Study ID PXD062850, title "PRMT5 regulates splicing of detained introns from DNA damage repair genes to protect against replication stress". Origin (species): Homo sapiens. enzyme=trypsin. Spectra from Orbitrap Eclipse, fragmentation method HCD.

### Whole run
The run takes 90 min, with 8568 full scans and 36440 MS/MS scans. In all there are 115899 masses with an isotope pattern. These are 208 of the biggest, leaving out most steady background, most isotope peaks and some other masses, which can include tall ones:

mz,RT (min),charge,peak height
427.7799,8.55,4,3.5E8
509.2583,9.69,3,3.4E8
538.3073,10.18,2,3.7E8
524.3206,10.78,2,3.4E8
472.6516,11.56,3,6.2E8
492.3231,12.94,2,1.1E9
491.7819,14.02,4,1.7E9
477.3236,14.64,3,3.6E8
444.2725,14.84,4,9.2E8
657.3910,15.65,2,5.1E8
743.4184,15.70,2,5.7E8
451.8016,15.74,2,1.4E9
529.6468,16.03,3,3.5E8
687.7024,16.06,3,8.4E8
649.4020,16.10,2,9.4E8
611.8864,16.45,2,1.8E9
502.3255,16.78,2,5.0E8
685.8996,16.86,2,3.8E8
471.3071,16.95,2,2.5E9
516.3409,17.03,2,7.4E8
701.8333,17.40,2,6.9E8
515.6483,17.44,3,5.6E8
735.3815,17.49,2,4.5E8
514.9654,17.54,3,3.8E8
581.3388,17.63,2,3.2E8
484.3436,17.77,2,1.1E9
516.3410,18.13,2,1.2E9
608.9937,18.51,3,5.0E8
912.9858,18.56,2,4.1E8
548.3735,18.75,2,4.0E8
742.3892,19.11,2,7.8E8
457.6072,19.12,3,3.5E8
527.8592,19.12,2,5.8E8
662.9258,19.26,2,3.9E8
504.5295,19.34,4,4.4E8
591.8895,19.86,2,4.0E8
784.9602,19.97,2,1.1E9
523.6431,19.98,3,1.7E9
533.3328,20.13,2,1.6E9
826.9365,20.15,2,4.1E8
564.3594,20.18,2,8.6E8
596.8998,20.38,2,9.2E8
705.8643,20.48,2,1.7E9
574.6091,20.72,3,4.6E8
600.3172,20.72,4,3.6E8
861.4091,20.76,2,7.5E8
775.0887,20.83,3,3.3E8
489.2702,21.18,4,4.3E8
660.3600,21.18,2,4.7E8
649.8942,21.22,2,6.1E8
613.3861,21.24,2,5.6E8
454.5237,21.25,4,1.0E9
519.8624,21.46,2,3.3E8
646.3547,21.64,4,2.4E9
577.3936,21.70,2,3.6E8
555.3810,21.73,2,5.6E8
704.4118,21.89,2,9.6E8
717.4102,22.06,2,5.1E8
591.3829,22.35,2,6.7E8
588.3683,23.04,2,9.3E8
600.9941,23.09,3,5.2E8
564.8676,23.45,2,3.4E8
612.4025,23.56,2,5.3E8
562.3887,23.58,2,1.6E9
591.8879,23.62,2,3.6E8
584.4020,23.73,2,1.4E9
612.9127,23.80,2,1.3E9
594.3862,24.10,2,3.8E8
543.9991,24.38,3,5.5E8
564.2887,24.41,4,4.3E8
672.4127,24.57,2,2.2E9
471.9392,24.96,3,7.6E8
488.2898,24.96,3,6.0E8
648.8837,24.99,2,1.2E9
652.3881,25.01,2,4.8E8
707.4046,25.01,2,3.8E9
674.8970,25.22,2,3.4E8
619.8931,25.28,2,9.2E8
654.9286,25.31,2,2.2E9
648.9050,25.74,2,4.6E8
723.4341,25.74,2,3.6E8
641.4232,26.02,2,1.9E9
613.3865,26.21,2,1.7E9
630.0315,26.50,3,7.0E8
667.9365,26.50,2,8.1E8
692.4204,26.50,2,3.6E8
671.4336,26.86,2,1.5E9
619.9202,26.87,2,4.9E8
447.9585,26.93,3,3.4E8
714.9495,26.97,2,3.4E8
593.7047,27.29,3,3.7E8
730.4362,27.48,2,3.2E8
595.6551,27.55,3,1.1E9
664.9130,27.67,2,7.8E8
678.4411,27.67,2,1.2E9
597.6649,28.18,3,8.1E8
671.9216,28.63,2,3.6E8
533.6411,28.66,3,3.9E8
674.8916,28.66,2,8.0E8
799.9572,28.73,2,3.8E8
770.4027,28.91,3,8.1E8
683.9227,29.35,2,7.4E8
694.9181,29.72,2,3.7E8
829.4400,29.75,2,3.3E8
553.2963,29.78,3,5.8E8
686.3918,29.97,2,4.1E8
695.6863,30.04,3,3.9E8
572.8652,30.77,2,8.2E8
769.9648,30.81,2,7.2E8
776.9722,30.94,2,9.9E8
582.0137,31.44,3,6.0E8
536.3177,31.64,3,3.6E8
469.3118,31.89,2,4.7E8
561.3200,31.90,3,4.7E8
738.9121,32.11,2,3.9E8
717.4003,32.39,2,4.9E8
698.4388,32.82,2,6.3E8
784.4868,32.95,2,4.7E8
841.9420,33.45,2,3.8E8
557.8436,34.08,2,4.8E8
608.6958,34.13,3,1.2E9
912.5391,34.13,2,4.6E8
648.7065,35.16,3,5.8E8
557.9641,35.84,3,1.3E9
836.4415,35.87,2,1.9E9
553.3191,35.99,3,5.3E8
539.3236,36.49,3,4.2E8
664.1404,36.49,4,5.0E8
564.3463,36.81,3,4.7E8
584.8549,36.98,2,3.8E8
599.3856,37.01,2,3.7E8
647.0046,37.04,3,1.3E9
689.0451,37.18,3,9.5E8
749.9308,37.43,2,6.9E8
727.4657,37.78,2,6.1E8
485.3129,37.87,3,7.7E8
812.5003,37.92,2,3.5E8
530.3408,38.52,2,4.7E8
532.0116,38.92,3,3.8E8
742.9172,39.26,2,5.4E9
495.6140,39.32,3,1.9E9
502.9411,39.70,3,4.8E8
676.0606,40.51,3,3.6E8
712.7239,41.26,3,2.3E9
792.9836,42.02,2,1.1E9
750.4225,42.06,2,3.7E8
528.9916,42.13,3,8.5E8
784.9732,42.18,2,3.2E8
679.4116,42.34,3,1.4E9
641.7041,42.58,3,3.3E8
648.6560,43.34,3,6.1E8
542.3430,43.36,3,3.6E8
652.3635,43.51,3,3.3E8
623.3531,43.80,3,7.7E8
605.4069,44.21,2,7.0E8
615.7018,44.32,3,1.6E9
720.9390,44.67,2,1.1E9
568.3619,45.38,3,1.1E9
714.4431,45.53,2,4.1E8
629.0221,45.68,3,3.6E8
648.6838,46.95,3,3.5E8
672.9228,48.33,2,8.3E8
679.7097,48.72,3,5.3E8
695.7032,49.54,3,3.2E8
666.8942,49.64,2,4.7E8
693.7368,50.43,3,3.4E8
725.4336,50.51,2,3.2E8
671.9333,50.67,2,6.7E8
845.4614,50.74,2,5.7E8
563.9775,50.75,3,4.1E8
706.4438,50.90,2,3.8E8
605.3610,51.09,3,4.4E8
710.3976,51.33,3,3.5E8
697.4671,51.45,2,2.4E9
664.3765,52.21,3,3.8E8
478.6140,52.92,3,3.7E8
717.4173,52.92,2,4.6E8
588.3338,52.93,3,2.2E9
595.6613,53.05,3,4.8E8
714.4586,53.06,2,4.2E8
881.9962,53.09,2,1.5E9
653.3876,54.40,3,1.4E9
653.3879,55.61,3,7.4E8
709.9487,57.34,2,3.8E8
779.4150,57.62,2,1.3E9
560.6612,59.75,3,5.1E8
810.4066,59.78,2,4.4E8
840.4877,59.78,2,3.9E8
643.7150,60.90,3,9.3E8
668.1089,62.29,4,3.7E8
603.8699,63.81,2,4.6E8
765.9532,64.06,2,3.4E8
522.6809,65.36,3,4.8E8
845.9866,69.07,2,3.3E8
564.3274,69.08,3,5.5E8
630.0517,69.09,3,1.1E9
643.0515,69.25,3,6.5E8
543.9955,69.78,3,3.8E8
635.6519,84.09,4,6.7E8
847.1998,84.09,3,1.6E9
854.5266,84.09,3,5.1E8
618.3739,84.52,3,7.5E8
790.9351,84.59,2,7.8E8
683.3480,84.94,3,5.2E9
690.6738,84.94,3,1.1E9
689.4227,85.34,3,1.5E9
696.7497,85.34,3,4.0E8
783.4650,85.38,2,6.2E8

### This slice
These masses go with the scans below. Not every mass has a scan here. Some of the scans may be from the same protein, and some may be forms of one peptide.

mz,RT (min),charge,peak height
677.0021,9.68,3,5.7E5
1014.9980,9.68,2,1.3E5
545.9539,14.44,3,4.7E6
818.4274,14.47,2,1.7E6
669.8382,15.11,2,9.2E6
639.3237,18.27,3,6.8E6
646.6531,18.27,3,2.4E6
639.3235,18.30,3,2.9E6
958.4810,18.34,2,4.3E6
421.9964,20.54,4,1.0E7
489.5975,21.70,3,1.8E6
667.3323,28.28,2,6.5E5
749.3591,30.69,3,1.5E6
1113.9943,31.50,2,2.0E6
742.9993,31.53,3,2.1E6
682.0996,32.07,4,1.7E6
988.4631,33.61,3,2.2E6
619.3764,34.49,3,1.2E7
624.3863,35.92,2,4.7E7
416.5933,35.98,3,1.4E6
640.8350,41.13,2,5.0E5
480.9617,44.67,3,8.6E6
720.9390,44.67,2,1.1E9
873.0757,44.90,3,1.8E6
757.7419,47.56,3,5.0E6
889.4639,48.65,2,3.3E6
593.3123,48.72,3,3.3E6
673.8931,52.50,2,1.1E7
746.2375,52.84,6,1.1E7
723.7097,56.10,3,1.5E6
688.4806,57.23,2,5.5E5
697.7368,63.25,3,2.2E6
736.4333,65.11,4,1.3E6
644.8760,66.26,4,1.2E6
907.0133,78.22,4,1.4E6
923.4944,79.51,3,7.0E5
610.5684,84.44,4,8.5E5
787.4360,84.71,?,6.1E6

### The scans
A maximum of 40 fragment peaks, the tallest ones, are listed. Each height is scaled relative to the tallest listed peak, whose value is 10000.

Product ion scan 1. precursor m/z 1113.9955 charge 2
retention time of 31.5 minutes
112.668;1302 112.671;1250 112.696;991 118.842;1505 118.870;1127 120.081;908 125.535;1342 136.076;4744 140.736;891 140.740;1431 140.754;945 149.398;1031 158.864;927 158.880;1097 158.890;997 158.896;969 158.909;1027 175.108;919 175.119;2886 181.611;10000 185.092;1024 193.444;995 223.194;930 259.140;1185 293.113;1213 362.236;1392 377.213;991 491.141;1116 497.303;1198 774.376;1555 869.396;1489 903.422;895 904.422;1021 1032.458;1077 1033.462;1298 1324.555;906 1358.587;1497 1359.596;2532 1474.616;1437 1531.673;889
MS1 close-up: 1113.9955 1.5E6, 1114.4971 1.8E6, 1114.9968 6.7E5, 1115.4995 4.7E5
Proposed sequence: (tmtpro)-GYNDDYYEESYFTTR
Confidence in the match: 99%
Fragment ions: 120.081 [imm F], 136.076 [imm Y], 175.119 [y1], 259.140 [y2-NH3], 362.236 [b1], 377.213 [y3], 497.303 [a2], 774.376 [y6], 869.396 [b5], 903.422 [y7], 904.422 [y7 isotope], 1032.458 [b6], 1033.462 [b6 isotope], 1324.555 [b8], 1358.587 [y10]

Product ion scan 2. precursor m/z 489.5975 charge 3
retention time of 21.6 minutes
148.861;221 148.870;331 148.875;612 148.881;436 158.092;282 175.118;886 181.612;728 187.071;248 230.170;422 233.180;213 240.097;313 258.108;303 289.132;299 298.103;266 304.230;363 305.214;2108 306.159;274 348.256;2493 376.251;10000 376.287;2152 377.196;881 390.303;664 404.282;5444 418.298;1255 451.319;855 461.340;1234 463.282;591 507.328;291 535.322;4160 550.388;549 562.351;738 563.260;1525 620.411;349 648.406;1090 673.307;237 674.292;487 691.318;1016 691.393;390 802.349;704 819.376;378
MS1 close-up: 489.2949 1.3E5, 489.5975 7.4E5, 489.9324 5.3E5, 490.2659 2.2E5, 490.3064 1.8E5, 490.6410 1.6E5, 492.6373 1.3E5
Proposed sequence: (tmtpro)-VMLQQGEAMR
Confidence in the match: 99%
Fragment ions: 158.092 [y1-NH3], 175.118 [y1], 187.071 [GE internal], 240.097 [GEA-H2O internal], 258.108 [GEA internal], 289.132 [y2-NH3], 305.214 [whole tag], 306.159 [y2], 376.287 [a1], 377.196 [y3], 404.282 [b1], 507.328 [a2], 535.322 [b2], 563.260 [y5], 620.411 [a3], 648.406 [b3], 673.307 [y6-H2O], 674.292 [y6-NH3], 691.318 [y6], 802.349 [y7-NH3], 819.376 [y7]

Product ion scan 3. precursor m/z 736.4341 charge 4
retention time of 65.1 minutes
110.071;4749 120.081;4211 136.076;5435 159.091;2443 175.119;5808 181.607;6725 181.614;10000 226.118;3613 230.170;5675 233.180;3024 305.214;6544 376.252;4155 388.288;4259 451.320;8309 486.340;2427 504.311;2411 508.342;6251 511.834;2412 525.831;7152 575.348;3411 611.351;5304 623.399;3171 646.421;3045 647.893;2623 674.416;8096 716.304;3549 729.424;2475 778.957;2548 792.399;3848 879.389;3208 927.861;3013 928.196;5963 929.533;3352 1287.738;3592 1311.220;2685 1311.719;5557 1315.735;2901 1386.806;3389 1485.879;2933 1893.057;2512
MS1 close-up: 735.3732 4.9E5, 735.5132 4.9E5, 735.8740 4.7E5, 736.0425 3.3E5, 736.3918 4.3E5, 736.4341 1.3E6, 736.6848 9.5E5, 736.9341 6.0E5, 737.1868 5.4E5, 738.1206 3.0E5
Proposed sequence: (tmtpro)-AQNK(tmtpro)PFYVVAESFK(tmtpro)FVR
Confidence in the match: 99%
Fragment ions: 120.081 [imm F], 136.076 [imm Y], 175.119 [y1], 305.214 [whole tag], 376.252 [b1], 504.311 [b2], 525.831 [b4 2+], 647.893 [b6 2+], 729.424 [b7 2+], 778.957 [b8 2+], 1287.738 [y8], 1386.806 [y9], 1485.879 [y10], 1893.057 [y13]

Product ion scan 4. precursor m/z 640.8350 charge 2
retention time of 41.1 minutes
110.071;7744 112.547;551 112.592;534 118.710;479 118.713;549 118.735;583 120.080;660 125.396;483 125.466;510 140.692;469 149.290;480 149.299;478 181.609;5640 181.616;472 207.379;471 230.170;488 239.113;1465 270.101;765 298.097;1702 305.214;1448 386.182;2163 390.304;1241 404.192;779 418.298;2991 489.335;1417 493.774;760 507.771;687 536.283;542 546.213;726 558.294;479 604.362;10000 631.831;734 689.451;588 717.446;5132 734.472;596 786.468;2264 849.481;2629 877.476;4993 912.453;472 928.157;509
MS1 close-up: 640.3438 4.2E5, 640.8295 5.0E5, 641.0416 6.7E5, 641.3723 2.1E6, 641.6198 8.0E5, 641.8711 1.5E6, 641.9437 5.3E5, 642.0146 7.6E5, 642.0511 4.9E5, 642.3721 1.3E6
Proposed sequence: (tmtpro)-IADLC(cam)HTF
Confidence in the match: 99%
Fragment ions: 110.071 [imm H], 120.080 [imm F], 239.113 [HT internal], 270.101 [C(cam)H-CO internal], 298.097 [C(cam)H internal], 305.214 [whole tag], 386.182 [y3-H2O], 390.304 [a1], 404.192 [y3], 418.298 [b1], 489.335 [b2], 507.771 [b6 2+], 546.213 [y4-H2O], 558.294 [b7 2+], 604.362 [b3], 631.831 [prec-H2O 2+], 689.451 [a4], 717.446 [b4], 849.481 [a5], 877.476 [b5]

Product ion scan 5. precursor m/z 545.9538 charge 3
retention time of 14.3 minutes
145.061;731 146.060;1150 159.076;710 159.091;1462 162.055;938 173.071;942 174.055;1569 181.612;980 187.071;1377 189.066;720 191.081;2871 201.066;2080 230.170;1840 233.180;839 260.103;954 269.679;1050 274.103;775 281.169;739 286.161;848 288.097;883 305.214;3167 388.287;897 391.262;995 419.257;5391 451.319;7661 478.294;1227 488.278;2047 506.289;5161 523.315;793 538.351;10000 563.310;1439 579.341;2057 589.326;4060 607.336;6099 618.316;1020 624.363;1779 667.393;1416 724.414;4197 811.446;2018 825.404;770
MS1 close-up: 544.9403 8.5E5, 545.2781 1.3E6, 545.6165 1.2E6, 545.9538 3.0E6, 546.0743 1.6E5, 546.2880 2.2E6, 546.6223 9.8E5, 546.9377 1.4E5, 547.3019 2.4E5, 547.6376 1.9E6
Proposed sequence: (tmtpro)-NSTW(diox)SGESK(tmtpro)
Confidence in the match: 90%
Fragment ions: 145.061 [SG internal], 159.076 [GE-CO internal], 159.091 [imm W], 187.071 [GE internal], 269.679 [y2 2+], 274.103 [SGE internal], 305.214 [whole tag], 391.262 [a1], 419.257 [b1], 451.319 [y1], 478.294 [a2], 488.278 [b2-H2O], 506.289 [b2], 538.351 [y2], 579.341 [a3], 589.326 [b3-H2O], 607.336 [b3], 667.393 [y3], 724.414 [y4], 811.446 [y5], 825.404 [b4]

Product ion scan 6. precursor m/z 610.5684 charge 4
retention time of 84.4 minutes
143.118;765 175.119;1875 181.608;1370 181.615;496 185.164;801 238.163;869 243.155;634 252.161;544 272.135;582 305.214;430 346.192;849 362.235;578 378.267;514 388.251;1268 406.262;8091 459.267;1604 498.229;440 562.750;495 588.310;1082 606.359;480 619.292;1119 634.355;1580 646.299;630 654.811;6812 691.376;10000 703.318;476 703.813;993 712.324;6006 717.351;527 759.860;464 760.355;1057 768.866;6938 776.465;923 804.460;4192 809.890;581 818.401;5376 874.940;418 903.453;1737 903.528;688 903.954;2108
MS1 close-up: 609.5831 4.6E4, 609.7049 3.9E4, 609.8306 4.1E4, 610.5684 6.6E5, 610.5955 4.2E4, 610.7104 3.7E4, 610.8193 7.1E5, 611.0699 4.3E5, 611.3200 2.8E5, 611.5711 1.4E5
Proposed sequence: not identified

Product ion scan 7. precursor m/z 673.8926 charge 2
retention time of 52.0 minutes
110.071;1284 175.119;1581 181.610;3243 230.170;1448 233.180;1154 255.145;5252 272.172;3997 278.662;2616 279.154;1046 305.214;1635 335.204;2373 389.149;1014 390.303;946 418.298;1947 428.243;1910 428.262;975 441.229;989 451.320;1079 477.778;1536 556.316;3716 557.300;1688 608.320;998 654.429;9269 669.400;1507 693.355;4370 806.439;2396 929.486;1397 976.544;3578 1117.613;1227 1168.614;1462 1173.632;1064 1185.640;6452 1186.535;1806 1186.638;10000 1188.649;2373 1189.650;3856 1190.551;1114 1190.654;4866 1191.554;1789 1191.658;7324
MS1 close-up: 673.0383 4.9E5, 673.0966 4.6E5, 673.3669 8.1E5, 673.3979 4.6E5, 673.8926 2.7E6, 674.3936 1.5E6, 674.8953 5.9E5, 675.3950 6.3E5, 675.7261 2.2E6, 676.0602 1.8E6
Proposed sequence: (tmtpro)-LC(cam)DLLGVPR
Confidence in the match: 99%
Fragment ions: 175.119 [y1], 255.145 [y2-NH3], 272.172 [y2], 305.214 [whole tag], 389.149 [C(cam)DL internal], 390.303 [a1], 418.298 [b1], 428.262 [y4], 654.429 [y6], 693.355 [b3], 806.439 [b4], 929.486 [y8], 976.544 [b6]

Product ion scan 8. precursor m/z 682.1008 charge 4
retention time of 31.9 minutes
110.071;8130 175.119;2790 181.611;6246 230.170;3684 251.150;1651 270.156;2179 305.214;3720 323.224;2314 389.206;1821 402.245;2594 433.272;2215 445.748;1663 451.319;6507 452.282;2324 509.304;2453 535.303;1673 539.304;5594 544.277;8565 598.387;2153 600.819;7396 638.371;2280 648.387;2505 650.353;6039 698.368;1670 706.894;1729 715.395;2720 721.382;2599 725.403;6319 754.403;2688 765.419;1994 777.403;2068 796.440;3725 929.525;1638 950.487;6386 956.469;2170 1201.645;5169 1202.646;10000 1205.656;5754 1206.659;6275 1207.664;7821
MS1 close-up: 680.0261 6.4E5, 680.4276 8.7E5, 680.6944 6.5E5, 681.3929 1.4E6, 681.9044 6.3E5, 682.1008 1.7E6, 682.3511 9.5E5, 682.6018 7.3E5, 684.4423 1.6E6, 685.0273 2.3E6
Proposed sequence: (tmtpro)-FGPDTQHLVLNENC(cam)ASVHNLR
Confidence in the match: 99%
Fragment ions: 110.071 [imm H], 175.119 [y1], 251.150 [HL internal], 270.156 [y4 2+], 305.214 [whole tag], 402.245 [y3], 452.282 [b1], 509.304 [b2], 539.304 [y4], 544.277 [b7 2+], 600.819 [b8 2+], 638.371 [y5], 650.353 [b9 2+], 706.894 [b10 2+], 721.382 [b4], 725.403 [y6], 796.440 [y7], 950.487 [b6], 956.469 [y8]

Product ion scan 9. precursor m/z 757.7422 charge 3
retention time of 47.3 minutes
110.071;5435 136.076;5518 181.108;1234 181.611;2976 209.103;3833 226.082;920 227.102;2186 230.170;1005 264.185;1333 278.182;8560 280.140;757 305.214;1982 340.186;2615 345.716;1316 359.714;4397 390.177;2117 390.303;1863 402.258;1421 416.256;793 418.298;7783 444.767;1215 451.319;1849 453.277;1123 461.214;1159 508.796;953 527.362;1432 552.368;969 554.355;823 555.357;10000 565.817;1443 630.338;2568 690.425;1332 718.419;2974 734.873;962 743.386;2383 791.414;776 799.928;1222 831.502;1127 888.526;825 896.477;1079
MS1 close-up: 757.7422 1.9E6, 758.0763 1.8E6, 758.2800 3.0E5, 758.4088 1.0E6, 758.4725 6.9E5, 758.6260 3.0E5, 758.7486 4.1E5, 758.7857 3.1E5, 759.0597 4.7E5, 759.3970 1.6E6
Proposed sequence: (tmtpro)-IHYIGQNEPELLVAHAY
Confidence in the match: 99%
Fragment ions: 110.071 [imm H], 136.076 [imm Y], 181.108 [AH-CO internal], 209.103 [AH internal], 227.102 [EP internal], 278.182 [b2 2+], 280.140 [AHA internal], 305.214 [whole tag], 340.186 [PEL internal], 359.714 [b3 2+], 390.177 [y3], 390.303 [a1], 416.256 [b4 2+], 418.298 [b1], 444.767 [b5 2+], 461.214 [y4], 508.796 [b6 2+], 527.362 [a2], 555.357 [b2], 565.817 [b7 2+], 630.338 [b8 2+], 690.425 [a3], 718.419 [b3], 734.873 [b10-NH3 2+], 743.386 [b10 2+], 791.414 [b11-NH3 2+], 799.928 [b11 2+], 831.502 [b4], 888.526 [b5]

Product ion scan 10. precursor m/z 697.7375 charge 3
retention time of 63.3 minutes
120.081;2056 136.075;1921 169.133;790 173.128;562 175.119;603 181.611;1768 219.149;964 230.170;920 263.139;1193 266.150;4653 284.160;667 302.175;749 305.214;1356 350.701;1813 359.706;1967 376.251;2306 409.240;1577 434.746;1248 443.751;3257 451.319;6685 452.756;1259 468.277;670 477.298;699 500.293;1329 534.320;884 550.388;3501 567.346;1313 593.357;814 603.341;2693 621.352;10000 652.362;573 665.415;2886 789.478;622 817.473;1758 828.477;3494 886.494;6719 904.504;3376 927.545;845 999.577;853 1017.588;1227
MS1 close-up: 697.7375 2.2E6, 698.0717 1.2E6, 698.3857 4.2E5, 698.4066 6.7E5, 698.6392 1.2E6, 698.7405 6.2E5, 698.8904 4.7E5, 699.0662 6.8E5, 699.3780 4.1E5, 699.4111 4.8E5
Proposed sequence: (tmtpro)-ATGSPVSIFVYDVK(tmtpro)
Confidence in the match: 99%
Fragment ions: 120.081 [imm F], 136.075 [imm Y], 263.139 [VY internal], 266.150 [SPV-H2O internal], 284.160 [SPV internal], 305.214 [whole tag], 376.251 [b1], 451.319 [y1], 477.298 [b2], 534.320 [b3], 550.388 [y2], 593.357 [a4], 603.341 [b4-H2O], 621.352 [b4], 665.415 [y3], 789.478 [a6], 817.473 [b6], 828.477 [y4], 886.494 [b7-H2O], 904.504 [b7], 927.545 [y5], 999.577 [b8-H2O], 1017.588 [b8]

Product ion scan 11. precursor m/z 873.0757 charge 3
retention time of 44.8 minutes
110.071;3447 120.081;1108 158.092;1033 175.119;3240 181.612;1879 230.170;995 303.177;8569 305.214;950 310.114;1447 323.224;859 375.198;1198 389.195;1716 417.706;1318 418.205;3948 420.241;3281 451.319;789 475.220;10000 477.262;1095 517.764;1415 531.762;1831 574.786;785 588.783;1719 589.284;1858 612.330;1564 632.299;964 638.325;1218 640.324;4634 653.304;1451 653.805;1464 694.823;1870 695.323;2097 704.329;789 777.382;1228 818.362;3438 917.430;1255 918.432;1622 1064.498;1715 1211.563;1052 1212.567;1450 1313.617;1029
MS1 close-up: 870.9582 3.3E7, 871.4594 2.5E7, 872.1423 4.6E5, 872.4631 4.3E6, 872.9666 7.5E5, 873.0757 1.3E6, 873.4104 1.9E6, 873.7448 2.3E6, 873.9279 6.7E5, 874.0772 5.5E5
Proposed sequence: (tmtpro)-N(deam)GYHGDLNETFFVGEVDDGAR
Confidence in the match: 99%
Fragment ions: 110.071 [imm H], 120.081 [imm F], 158.092 [y1-NH3], 175.119 [y1], 303.177 [y3], 305.214 [whole tag], 310.114 [HGD internal], 389.195 [b4 2+], 417.706 [b5 2+], 418.205 [y4], 420.241 [b1], 475.220 [b6 2+], 477.262 [b2], 531.762 [b7 2+], 588.783 [b8 2+], 589.284 [b8 2+ isotope], 612.330 [a3], 632.299 [y6], 640.324 [b3], 653.304 [b9 2+], 653.805 [b9 2+ isotope], 694.823 [b10-H2O 2+], 695.323 [b10-H2O 2+ isotope], 777.382 [b4], 818.362 [y8], 917.430 [y9], 1064.498 [y10], 1211.563 [y11], 1212.567 [y11 isotope]

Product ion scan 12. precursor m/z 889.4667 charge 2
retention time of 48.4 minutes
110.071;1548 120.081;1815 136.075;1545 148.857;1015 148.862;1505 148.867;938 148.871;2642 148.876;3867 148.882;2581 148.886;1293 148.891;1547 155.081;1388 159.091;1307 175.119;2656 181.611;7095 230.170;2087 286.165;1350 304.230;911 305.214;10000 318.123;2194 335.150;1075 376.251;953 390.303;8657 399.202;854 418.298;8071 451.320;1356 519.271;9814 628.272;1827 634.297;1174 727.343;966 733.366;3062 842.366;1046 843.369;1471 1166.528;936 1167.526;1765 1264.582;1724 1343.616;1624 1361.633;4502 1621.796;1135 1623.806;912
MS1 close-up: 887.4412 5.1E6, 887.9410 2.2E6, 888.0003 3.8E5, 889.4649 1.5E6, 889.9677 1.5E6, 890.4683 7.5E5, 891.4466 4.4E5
Proposed sequence: (tmtpro)-LPPGFNDVDALC(cam)R
Confidence in the match: 99%
Fragment ions: 120.081 [imm F], 155.081 [PG internal], 175.119 [y1], 305.214 [whole tag], 318.123 [y2-NH3], 335.150 [y2], 390.303 [a1], 399.202 [PPGF internal], 418.298 [b1], 519.271 [y4], 628.272 [PPGFND internal], 634.297 [y5], 733.366 [y6], 1166.528 [y10], 1343.616 [y12-NH3]

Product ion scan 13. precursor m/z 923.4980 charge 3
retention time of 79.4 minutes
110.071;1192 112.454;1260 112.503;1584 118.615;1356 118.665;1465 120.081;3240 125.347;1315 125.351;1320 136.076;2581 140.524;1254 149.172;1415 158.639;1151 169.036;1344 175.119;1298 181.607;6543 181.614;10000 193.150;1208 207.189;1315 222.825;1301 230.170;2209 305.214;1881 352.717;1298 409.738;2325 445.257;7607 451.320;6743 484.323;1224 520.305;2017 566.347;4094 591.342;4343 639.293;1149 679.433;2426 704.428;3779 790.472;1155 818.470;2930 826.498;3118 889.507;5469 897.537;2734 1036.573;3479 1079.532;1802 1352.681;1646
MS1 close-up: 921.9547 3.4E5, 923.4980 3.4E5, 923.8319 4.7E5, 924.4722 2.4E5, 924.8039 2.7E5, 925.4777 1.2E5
Proposed sequence: (tmtpro)-SQALNAFGSGDYTAAIAFLDK(tmtpro)
Confidence in the match: 99%
Fragment ions: 120.081 [imm F], 136.076 [imm Y], 305.214 [whole tag], 451.320 [y1], 520.305 [b2], 566.347 [y2], 591.342 [b3], 679.433 [y3], 704.428 [b4], 790.472 [a5], 818.470 [b5], 826.498 [y4], 889.507 [b6], 897.537 [y5], 1036.573 [b7], 1352.681 [b11]

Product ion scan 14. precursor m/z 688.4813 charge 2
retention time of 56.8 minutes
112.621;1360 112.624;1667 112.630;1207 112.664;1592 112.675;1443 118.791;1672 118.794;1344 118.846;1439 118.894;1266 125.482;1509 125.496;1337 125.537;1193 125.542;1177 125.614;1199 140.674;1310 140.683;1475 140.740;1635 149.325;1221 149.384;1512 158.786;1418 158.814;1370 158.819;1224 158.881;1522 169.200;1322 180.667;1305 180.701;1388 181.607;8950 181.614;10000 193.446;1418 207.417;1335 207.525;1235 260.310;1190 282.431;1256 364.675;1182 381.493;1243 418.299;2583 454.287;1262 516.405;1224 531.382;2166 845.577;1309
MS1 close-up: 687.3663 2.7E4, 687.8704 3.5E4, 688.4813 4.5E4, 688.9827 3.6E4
Proposed sequence: unknown

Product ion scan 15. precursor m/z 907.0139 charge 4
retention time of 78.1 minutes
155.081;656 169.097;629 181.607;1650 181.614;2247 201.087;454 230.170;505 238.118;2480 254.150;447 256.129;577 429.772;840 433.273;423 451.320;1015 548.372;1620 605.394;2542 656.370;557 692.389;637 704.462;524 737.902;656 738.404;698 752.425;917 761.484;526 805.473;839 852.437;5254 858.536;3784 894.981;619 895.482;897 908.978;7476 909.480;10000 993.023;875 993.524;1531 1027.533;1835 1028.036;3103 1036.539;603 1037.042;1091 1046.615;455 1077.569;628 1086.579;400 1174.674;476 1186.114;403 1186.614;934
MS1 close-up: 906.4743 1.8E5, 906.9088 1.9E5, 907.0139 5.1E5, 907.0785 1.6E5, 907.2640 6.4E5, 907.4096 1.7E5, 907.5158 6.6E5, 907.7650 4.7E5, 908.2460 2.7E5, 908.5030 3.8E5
Proposed sequence: (tmtpro)-QTSAILQQHYGGDIPASVAELVALPGVGPK(tmtpro)
Confidence in the match: 99%
Fragment ions: 155.081 [PG internal], 169.097 [PA internal], 201.087 [AE internal], 238.118 [PAS-H2O internal], 254.150 [PGV internal], 256.129 [PAS internal], 429.772 [y6 2+], 433.273 [b1], 451.320 [y1], 548.372 [y2], 605.394 [y3], 656.370 [b9 2+], 692.389 [b4], 704.462 [y4], 737.902 [b10 2+], 738.404 [b10 2+ isotope], 761.484 [y5], 805.473 [b5], 852.437 [b13 2+], 858.536 [y6], 908.978 [b14 2+], 909.480 [b14 2+ isotope], 993.023 [b16 2+], 993.524 [b16 2+ isotope], 1027.533 [b17-H2O 2+], 1028.036 [b17-NH3 2+], 1036.539 [b17 2+], 1037.042 [b17 2+ isotope], 1046.615 [b7], 1077.569 [b18-NH3 2+], 1174.674 [b8], 1186.114 [b20 2+], 1186.614 [b20 2+ isotope]

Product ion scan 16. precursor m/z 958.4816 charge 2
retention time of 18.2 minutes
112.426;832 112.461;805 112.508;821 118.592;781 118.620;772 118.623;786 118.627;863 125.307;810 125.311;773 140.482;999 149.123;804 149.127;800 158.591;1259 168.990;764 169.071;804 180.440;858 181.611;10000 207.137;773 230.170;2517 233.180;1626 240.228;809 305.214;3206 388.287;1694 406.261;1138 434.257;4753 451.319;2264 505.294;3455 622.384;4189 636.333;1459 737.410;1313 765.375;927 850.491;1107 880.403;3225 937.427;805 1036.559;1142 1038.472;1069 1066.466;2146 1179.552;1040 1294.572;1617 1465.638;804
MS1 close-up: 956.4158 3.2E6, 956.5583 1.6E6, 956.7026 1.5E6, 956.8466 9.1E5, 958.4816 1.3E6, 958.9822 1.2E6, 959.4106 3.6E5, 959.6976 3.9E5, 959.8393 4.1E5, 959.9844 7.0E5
Proposed sequence: (tmtpro)-EAMEDGEIDGNK(tmtpro)
Confidence in the match: 99%
Fragment ions: 305.214 [whole tag], 406.261 [a1], 434.257 [b1], 451.319 [y1], 505.294 [b2], 622.384 [y3], 636.333 [b3], 737.410 [y4], 765.375 [b4], 850.491 [y5], 880.403 [b5], 937.427 [b6], 1036.559 [y7], 1038.472 [a7], 1066.466 [b7], 1179.552 [b8], 1294.572 [b9], 1465.638 [b11]

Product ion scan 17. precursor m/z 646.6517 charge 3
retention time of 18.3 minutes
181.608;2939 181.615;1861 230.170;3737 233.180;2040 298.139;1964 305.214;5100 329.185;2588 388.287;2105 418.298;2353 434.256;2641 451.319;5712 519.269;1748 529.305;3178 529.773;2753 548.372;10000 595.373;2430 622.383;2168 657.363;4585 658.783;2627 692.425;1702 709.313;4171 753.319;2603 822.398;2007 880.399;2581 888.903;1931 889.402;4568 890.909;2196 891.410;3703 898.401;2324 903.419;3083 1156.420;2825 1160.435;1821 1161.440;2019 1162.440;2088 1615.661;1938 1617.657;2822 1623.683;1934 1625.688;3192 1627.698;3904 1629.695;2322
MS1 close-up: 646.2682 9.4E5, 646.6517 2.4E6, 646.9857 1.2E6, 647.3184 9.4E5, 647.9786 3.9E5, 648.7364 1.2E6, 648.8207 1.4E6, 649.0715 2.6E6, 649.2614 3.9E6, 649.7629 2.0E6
Proposed sequence: (tmtpro)-EAMEDGEIDGNK(tmtpro) + a sodium ion in place of a proton (+21.982 Da) (site open)
Confidence in the match: 40%
Fragment ions: 305.214 [whole tag], 434.256 [b1], 451.319 [y1], 529.773 [y7 2+], 622.383 [y3], 880.399 [b5]

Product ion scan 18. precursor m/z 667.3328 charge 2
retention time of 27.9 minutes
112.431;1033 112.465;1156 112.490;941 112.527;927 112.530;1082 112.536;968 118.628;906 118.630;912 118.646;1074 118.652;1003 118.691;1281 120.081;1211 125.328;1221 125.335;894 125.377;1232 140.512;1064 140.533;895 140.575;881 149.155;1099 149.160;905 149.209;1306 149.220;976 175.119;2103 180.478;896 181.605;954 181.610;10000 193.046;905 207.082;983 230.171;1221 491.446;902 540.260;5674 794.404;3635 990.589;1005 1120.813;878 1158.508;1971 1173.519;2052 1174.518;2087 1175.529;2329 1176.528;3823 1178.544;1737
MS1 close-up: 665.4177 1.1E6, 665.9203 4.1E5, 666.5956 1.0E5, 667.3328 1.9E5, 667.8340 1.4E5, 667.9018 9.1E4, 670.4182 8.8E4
Proposed sequence: (tmtpro)-ATAMDFSMR
Confidence in the match: 35%
Fragment ions: 120.081 [imm F], 175.119 [y1], 540.260 [y4], 794.404 [b5]

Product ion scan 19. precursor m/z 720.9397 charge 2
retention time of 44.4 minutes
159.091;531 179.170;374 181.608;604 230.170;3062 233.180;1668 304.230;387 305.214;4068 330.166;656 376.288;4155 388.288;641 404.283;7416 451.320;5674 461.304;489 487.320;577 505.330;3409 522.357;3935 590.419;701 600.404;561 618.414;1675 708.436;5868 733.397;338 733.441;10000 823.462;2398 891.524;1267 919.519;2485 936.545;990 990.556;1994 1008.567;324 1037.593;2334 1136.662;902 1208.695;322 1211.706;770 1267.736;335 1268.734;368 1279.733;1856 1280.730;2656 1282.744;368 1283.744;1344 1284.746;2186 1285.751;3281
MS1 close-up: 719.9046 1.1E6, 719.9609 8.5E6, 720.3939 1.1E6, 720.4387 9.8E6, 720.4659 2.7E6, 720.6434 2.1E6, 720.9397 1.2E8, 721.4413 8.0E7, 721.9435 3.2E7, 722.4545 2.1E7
Proposed sequence: (tmtpro)-VTLDWAK(tmtpro)
Confidence in the match: 99%
Fragment ions: 159.091 [imm W], 305.214 [whole tag], 330.166 [TLD internal], 376.288 [a1], 404.283 [b1], 451.320 [y1], 487.320 [b2-H2O], 505.330 [b2], 522.357 [y2], 590.419 [a3], 600.404 [b3-H2O], 618.414 [b3], 708.436 [y3], 733.441 [b4], 823.462 [y4], 891.524 [a5], 919.519 [b5], 936.545 [y5], 990.556 [b6], 1037.593 [y6]

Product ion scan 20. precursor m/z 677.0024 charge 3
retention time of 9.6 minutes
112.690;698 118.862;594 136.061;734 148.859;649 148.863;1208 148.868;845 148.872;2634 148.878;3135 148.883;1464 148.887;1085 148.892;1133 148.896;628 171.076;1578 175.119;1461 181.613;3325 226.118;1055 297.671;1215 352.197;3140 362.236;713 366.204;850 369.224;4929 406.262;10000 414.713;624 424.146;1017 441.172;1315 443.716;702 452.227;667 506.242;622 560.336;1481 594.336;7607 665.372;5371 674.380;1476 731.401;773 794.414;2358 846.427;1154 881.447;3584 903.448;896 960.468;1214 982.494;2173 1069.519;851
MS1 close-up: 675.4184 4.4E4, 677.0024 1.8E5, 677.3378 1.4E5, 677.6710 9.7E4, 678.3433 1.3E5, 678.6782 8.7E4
Proposed sequence: (tmtpro)-TPGNGDGGSTSEAPQPPR
Confidence in the match: 99%
Fragment ions: 175.119 [y1], 226.118 [PQ internal], 297.671 [y5 2+], 352.197 [y3-NH3], 369.224 [y3], 406.262 [b1], 441.172 [PGNGD internal], 560.336 [b3], 594.336 [y5], 665.372 [y6], 674.380 [b4], 731.401 [b5], 794.414 [y7], 846.427 [b6], 881.447 [y8], 903.448 [b7], 960.468 [b8], 982.494 [y9], 1069.519 [y10]

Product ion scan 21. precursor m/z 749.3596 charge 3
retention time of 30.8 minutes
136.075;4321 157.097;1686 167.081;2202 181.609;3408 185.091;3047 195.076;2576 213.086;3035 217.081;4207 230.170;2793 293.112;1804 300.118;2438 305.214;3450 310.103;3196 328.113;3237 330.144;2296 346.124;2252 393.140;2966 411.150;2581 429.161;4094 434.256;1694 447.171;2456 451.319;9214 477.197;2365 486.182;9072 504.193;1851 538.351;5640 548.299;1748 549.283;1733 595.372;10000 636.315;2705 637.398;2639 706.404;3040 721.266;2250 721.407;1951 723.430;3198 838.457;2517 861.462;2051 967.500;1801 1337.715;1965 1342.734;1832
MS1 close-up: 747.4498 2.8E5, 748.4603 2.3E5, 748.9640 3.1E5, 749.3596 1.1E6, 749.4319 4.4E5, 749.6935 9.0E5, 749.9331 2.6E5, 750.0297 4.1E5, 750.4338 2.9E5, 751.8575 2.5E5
Proposed sequence: (ac)-STDTGVSLPSYEEDQGSK(tmtpro)
Confidence in the match: 99%
Fragment ions: 136.075 [imm Y], 157.097 [GV internal], 167.081 [PS-H2O internal], 185.091 [PS internal], 213.086 [b2-H2O], 217.081 [TD internal], 293.112 [YE internal], 305.214 [whole tag], 328.113 [b3-H2O], 346.124 [b3], 429.161 [b4-H2O], 447.171 [b4], 451.319 [y1], 477.197 [PSYE internal], 486.182 [b5-H2O], 504.193 [b5], 538.351 [y2], 595.372 [y3], 706.404 [y4-NH3], 721.266 [PSYEED internal], 723.430 [y4], 838.457 [y5], 967.500 [y6]

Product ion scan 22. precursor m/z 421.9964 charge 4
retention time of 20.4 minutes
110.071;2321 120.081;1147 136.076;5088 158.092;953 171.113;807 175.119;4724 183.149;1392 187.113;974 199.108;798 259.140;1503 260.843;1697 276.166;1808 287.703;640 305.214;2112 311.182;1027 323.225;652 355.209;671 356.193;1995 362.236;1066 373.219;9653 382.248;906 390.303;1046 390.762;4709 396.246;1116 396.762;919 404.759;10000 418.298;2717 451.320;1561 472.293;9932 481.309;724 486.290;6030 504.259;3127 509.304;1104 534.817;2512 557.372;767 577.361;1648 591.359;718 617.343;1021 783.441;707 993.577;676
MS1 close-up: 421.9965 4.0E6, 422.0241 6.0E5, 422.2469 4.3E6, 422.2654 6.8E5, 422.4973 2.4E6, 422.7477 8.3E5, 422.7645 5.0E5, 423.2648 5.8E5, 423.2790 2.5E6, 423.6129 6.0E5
Proposed sequence: (tmtpro)-LRPHYPLMPTR
Confidence in the match: 99%
Fragment ions: 110.071 [imm H], 136.076 [imm Y], 158.092 [y1-NH3], 171.113 [PT-CO internal], 175.119 [y1], 187.113 [y3 2+], 199.108 [PT internal], 259.140 [y2-NH3], 276.166 [y2], 287.703 [b2 2+], 305.214 [whole tag], 355.209 [y3-H2O], 356.193 [y3-NH3], 373.219 [y3], 390.303 [a1], 396.246 [b4-NH3 2+], 404.759 [b4 2+], 418.298 [b1], 486.290 [b5 2+], 504.259 [y4], 534.817 [b6 2+], 557.372 [b2-NH3], 591.359 [b7 2+], 617.343 [y5]

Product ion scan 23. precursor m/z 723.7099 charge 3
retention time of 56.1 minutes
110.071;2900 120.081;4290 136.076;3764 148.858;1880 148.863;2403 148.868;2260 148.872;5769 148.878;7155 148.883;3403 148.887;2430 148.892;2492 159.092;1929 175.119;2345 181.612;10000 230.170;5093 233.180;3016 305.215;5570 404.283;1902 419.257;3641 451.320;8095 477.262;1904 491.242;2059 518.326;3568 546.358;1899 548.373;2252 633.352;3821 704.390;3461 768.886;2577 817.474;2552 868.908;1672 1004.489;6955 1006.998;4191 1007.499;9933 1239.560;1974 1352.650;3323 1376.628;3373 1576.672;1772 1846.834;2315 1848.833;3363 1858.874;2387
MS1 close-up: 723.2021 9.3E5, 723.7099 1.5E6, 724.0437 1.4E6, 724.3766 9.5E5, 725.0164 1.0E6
Proposed sequence: (tmtpro)-NVDAILEEYANC(cam)K(tmtpro) with a sodium ion in place of a proton (+21.982 Da); the site is not settled
Confidence in the match: 90%
Fragment ions: 136.076 [imm Y], 305.215 [whole tag], 419.257 [b1], 451.320 [y1], 518.326 [b2], 633.352 [b3], 704.390 [b4], 768.886 [y10 2+], 817.474 [b5], 1239.560 [y7], 1352.650 [y8]

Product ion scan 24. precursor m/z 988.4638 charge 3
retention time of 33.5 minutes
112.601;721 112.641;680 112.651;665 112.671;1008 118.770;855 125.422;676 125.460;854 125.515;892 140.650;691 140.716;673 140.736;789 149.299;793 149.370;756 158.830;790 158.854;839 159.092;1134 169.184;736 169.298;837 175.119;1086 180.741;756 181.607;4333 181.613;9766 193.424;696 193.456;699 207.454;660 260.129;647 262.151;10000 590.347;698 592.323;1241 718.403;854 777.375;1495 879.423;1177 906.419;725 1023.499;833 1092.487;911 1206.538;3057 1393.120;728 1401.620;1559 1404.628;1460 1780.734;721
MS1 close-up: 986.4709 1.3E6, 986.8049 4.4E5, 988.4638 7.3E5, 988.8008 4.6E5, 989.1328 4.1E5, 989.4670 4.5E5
Proposed sequence: (tmtpro)-PSTQPRPDSWGEDNWEGLETDSR
Confidence in the match: 90%
Fragment ions: 159.092 [imm W], 175.119 [y1], 262.151 [y2], 590.347 [b3], 592.323 [b8 2+], 718.403 [b4], 777.375 [y7], 879.423 [b13 2+], 906.419 [y8], 1092.487 [y9], 1206.538 [y10], 1780.734 [y15]

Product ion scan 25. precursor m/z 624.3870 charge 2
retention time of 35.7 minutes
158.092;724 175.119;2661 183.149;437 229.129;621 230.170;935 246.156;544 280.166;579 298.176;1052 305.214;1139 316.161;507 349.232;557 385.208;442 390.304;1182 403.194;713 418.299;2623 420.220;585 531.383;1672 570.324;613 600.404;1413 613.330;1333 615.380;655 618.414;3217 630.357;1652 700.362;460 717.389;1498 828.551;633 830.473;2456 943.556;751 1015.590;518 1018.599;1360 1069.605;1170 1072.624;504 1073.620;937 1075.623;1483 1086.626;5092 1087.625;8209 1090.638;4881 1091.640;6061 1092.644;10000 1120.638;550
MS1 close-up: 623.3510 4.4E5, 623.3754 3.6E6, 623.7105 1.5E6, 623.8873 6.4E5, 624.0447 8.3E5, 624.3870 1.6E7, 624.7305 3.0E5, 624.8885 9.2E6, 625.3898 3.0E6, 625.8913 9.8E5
Proposed sequence: (tmtpro)-LLSPLSSAR
Confidence in the match: 99%
Fragment ions: 158.092 [y1-NH3], 175.119 [y1], 229.129 [y2-NH3], 246.156 [y2], 280.166 [LSP-H2O internal], 298.176 [LSP internal], 305.214 [whole tag], 316.161 [y3-NH3], 385.208 [SPLS internal], 390.304 [a1], 403.194 [y4-NH3], 418.299 [b1], 420.220 [y4], 531.383 [b2], 600.404 [b3-H2O], 613.330 [y6-NH3], 615.380 [prec-H2O 2+], 618.414 [b3], 630.357 [y6], 700.362 [y7-NH3], 717.389 [y7], 828.551 [b5], 830.473 [y8]

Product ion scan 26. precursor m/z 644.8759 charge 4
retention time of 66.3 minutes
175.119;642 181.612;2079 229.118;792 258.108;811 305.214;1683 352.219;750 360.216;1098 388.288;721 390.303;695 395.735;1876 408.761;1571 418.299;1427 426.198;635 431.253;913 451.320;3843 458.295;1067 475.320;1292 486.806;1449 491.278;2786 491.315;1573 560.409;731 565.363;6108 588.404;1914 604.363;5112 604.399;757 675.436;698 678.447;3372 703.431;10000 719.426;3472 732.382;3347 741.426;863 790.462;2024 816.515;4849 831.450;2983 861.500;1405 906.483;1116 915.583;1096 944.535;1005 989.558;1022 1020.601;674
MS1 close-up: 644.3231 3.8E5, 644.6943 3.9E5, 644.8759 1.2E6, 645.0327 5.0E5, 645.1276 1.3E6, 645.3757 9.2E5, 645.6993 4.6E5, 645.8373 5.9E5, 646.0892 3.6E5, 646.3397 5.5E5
Proposed sequence: (tmtpro)-ADLVIVGAEGVVEN(deam)GGIINK(tmtpro)
Confidence in the match: 85%
Fragment ions: 229.118 [DL internal], 258.108 [GAE internal], 305.214 [whole tag], 451.320 [y1], 491.278 [b2], 565.363 [y2], 604.363 [b3], 675.436 [a4], 678.447 [y3], 703.431 [b4], 816.515 [b5], 831.450 [y14 2+], 915.583 [b6], 1020.601 [y7]

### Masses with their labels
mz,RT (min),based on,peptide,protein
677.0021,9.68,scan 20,(tmtpro)-TPGNGDGGSTSEAPQPPR,MORF4L2
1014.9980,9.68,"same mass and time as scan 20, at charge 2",(tmtpro)-TPGNGDGGSTSEAPQPPR,MORF4L2
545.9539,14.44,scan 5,(tmtpro)-NSTW(diox)SGESK(tmtpro),NCL
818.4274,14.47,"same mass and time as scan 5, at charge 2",(tmtpro)-NSTW(diox)SGESK(tmtpro),NCL
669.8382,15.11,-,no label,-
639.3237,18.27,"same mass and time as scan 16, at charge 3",(tmtpro)-EAMEDGEIDGNK(tmtpro),NCL
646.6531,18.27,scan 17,(tmtpro)-EAMEDGEIDGNK(tmtpro) with a sodium ion in place of a proton (+21.982 Da) (unlocalised) (only a guess),"NCL, if the peptide is right"
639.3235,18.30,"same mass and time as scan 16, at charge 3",(tmtpro)-EAMEDGEIDGNK(tmtpro),NCL
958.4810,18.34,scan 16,(tmtpro)-EAMEDGEIDGNK(tmtpro),NCL
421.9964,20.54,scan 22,(tmtpro)-LRPHYPLMPTR,METAP1
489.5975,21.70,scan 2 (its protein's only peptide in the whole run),(tmtpro)-VMLQQGEAMR,RBCK1 (rests on one peptide)
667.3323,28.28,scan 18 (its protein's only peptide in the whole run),(tmtpro)-ATAMDFSMR (only a guess),"CLCN5, if the peptide is right (rests on one peptide)"
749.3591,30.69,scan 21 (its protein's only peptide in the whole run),(ac)-STDTGVSLPSYEEDQGSK(tmtpro),HIGD1A (rests on one peptide)
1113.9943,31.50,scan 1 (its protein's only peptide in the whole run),(tmtpro)-GYNDDYYEESYFTTR,EMD (rests on one peptide)
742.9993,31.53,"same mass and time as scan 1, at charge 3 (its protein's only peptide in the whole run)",(tmtpro)-GYNDDYYEESYFTTR,EMD (rests on one peptide)
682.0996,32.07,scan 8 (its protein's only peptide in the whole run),(tmtpro)-FGPDTQHLVLNENC(cam)ASVHNLR,ELAC2 (rests on one peptide)
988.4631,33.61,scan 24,(tmtpro)-PSTQPRPDSWGEDNWEGLETDSR,SCYL1
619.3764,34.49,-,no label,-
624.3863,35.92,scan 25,(tmtpro)-LLSPLSSAR,RAVER1
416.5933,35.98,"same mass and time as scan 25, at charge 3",(tmtpro)-LLSPLSSAR,RAVER1
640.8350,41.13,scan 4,(tmtpro)-IADLC(cam)HTF,EIF2B1
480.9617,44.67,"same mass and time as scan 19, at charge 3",(tmtpro)-VTLDWAK(tmtpro),NCL
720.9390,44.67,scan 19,(tmtpro)-VTLDWAK(tmtpro),NCL
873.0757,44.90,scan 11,(tmtpro)-N(deam)GYHGDLNETFFVGEVDDGAR,METAP1
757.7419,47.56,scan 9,(tmtpro)-IHYIGQNEPELLVAHAY,HMOX2
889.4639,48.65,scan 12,(tmtpro)-LPPGFNDVDALC(cam)R,RAVER1 (or a close relative)
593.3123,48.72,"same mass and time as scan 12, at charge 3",(tmtpro)-LPPGFNDVDALC(cam)R,RAVER1 (or a close relative)
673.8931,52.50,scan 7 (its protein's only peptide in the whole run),(tmtpro)-LC(cam)DLLGVPR,TBCD (rests on one peptide)
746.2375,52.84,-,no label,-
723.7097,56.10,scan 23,"(tmtpro)-NVDAILEEYANC(cam)K(tmtpro) and a sodium ion in place of a proton (+21.982 Da), position not fixed by the fragments",MORF4L2
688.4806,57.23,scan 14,no label,-
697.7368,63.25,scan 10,(tmtpro)-ATGSPVSIFVYDVK(tmtpro),SCYL1
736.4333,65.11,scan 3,(tmtpro)-AQNK(tmtpro)PFYVVAESFK(tmtpro)FVR,EIF2B1
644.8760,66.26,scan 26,(tmtpro)-ADLVIVGAEGVVEN(deam)GGIINK(tmtpro),EIF2B1
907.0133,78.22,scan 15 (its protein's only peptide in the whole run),(tmtpro)-QTSAILQQHYGGDIPASVAELVALPGVGPK(tmtpro),NTHL1 (rests on one peptide)
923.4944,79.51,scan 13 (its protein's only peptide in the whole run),(tmtpro)-SQALNAFGSGDYTAAIAFLDK(tmtpro),DNAJC3 (rests on one peptide)
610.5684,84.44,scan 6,no label,-
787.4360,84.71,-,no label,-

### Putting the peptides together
- Scans 3, 4 and 26: 3 peptides of Translation initiation factor eIF2B subunit alpha (EIF2B1, Q14232). These scans cover residues 111-118, 190-209 and 221-237 of its 305 residues.
- Scans 5, 16 and 19: 3 peptides of Nucleolin (NCL, P19338). These scans cover residues 478-486 and 628-646 of its 710 residues. Scan 17 may belong here too.
- Scans 10 and 24: 2 peptides of N-terminal kinase-like protein (SCYL1, Q96KG9). These scans cover residues 38-51 and 746-768 of its 808 residues.
- Scans 11 and 22: 2 peptides of Methionine aminopeptidase 1 (METAP1, P53582). These scans cover residues 87-97 and 226-246 of its 386 residues.
- Scans 12 and 25: 2 peptides of Isoform 2 of Ribonucleoprotein PTB-binding 1 (RAVER1, Q8IY67-2). These scans cover residues 228-240 and 565-573 of its 739 residues. 1 of the peptides could also come from a close relative.
- Scans 20 and 23: 2 peptides of Mortality factor 4-like protein 2 (MORF4L2, Q15014). These scans cover residues 82-99 and 154-166 of its 288 residues.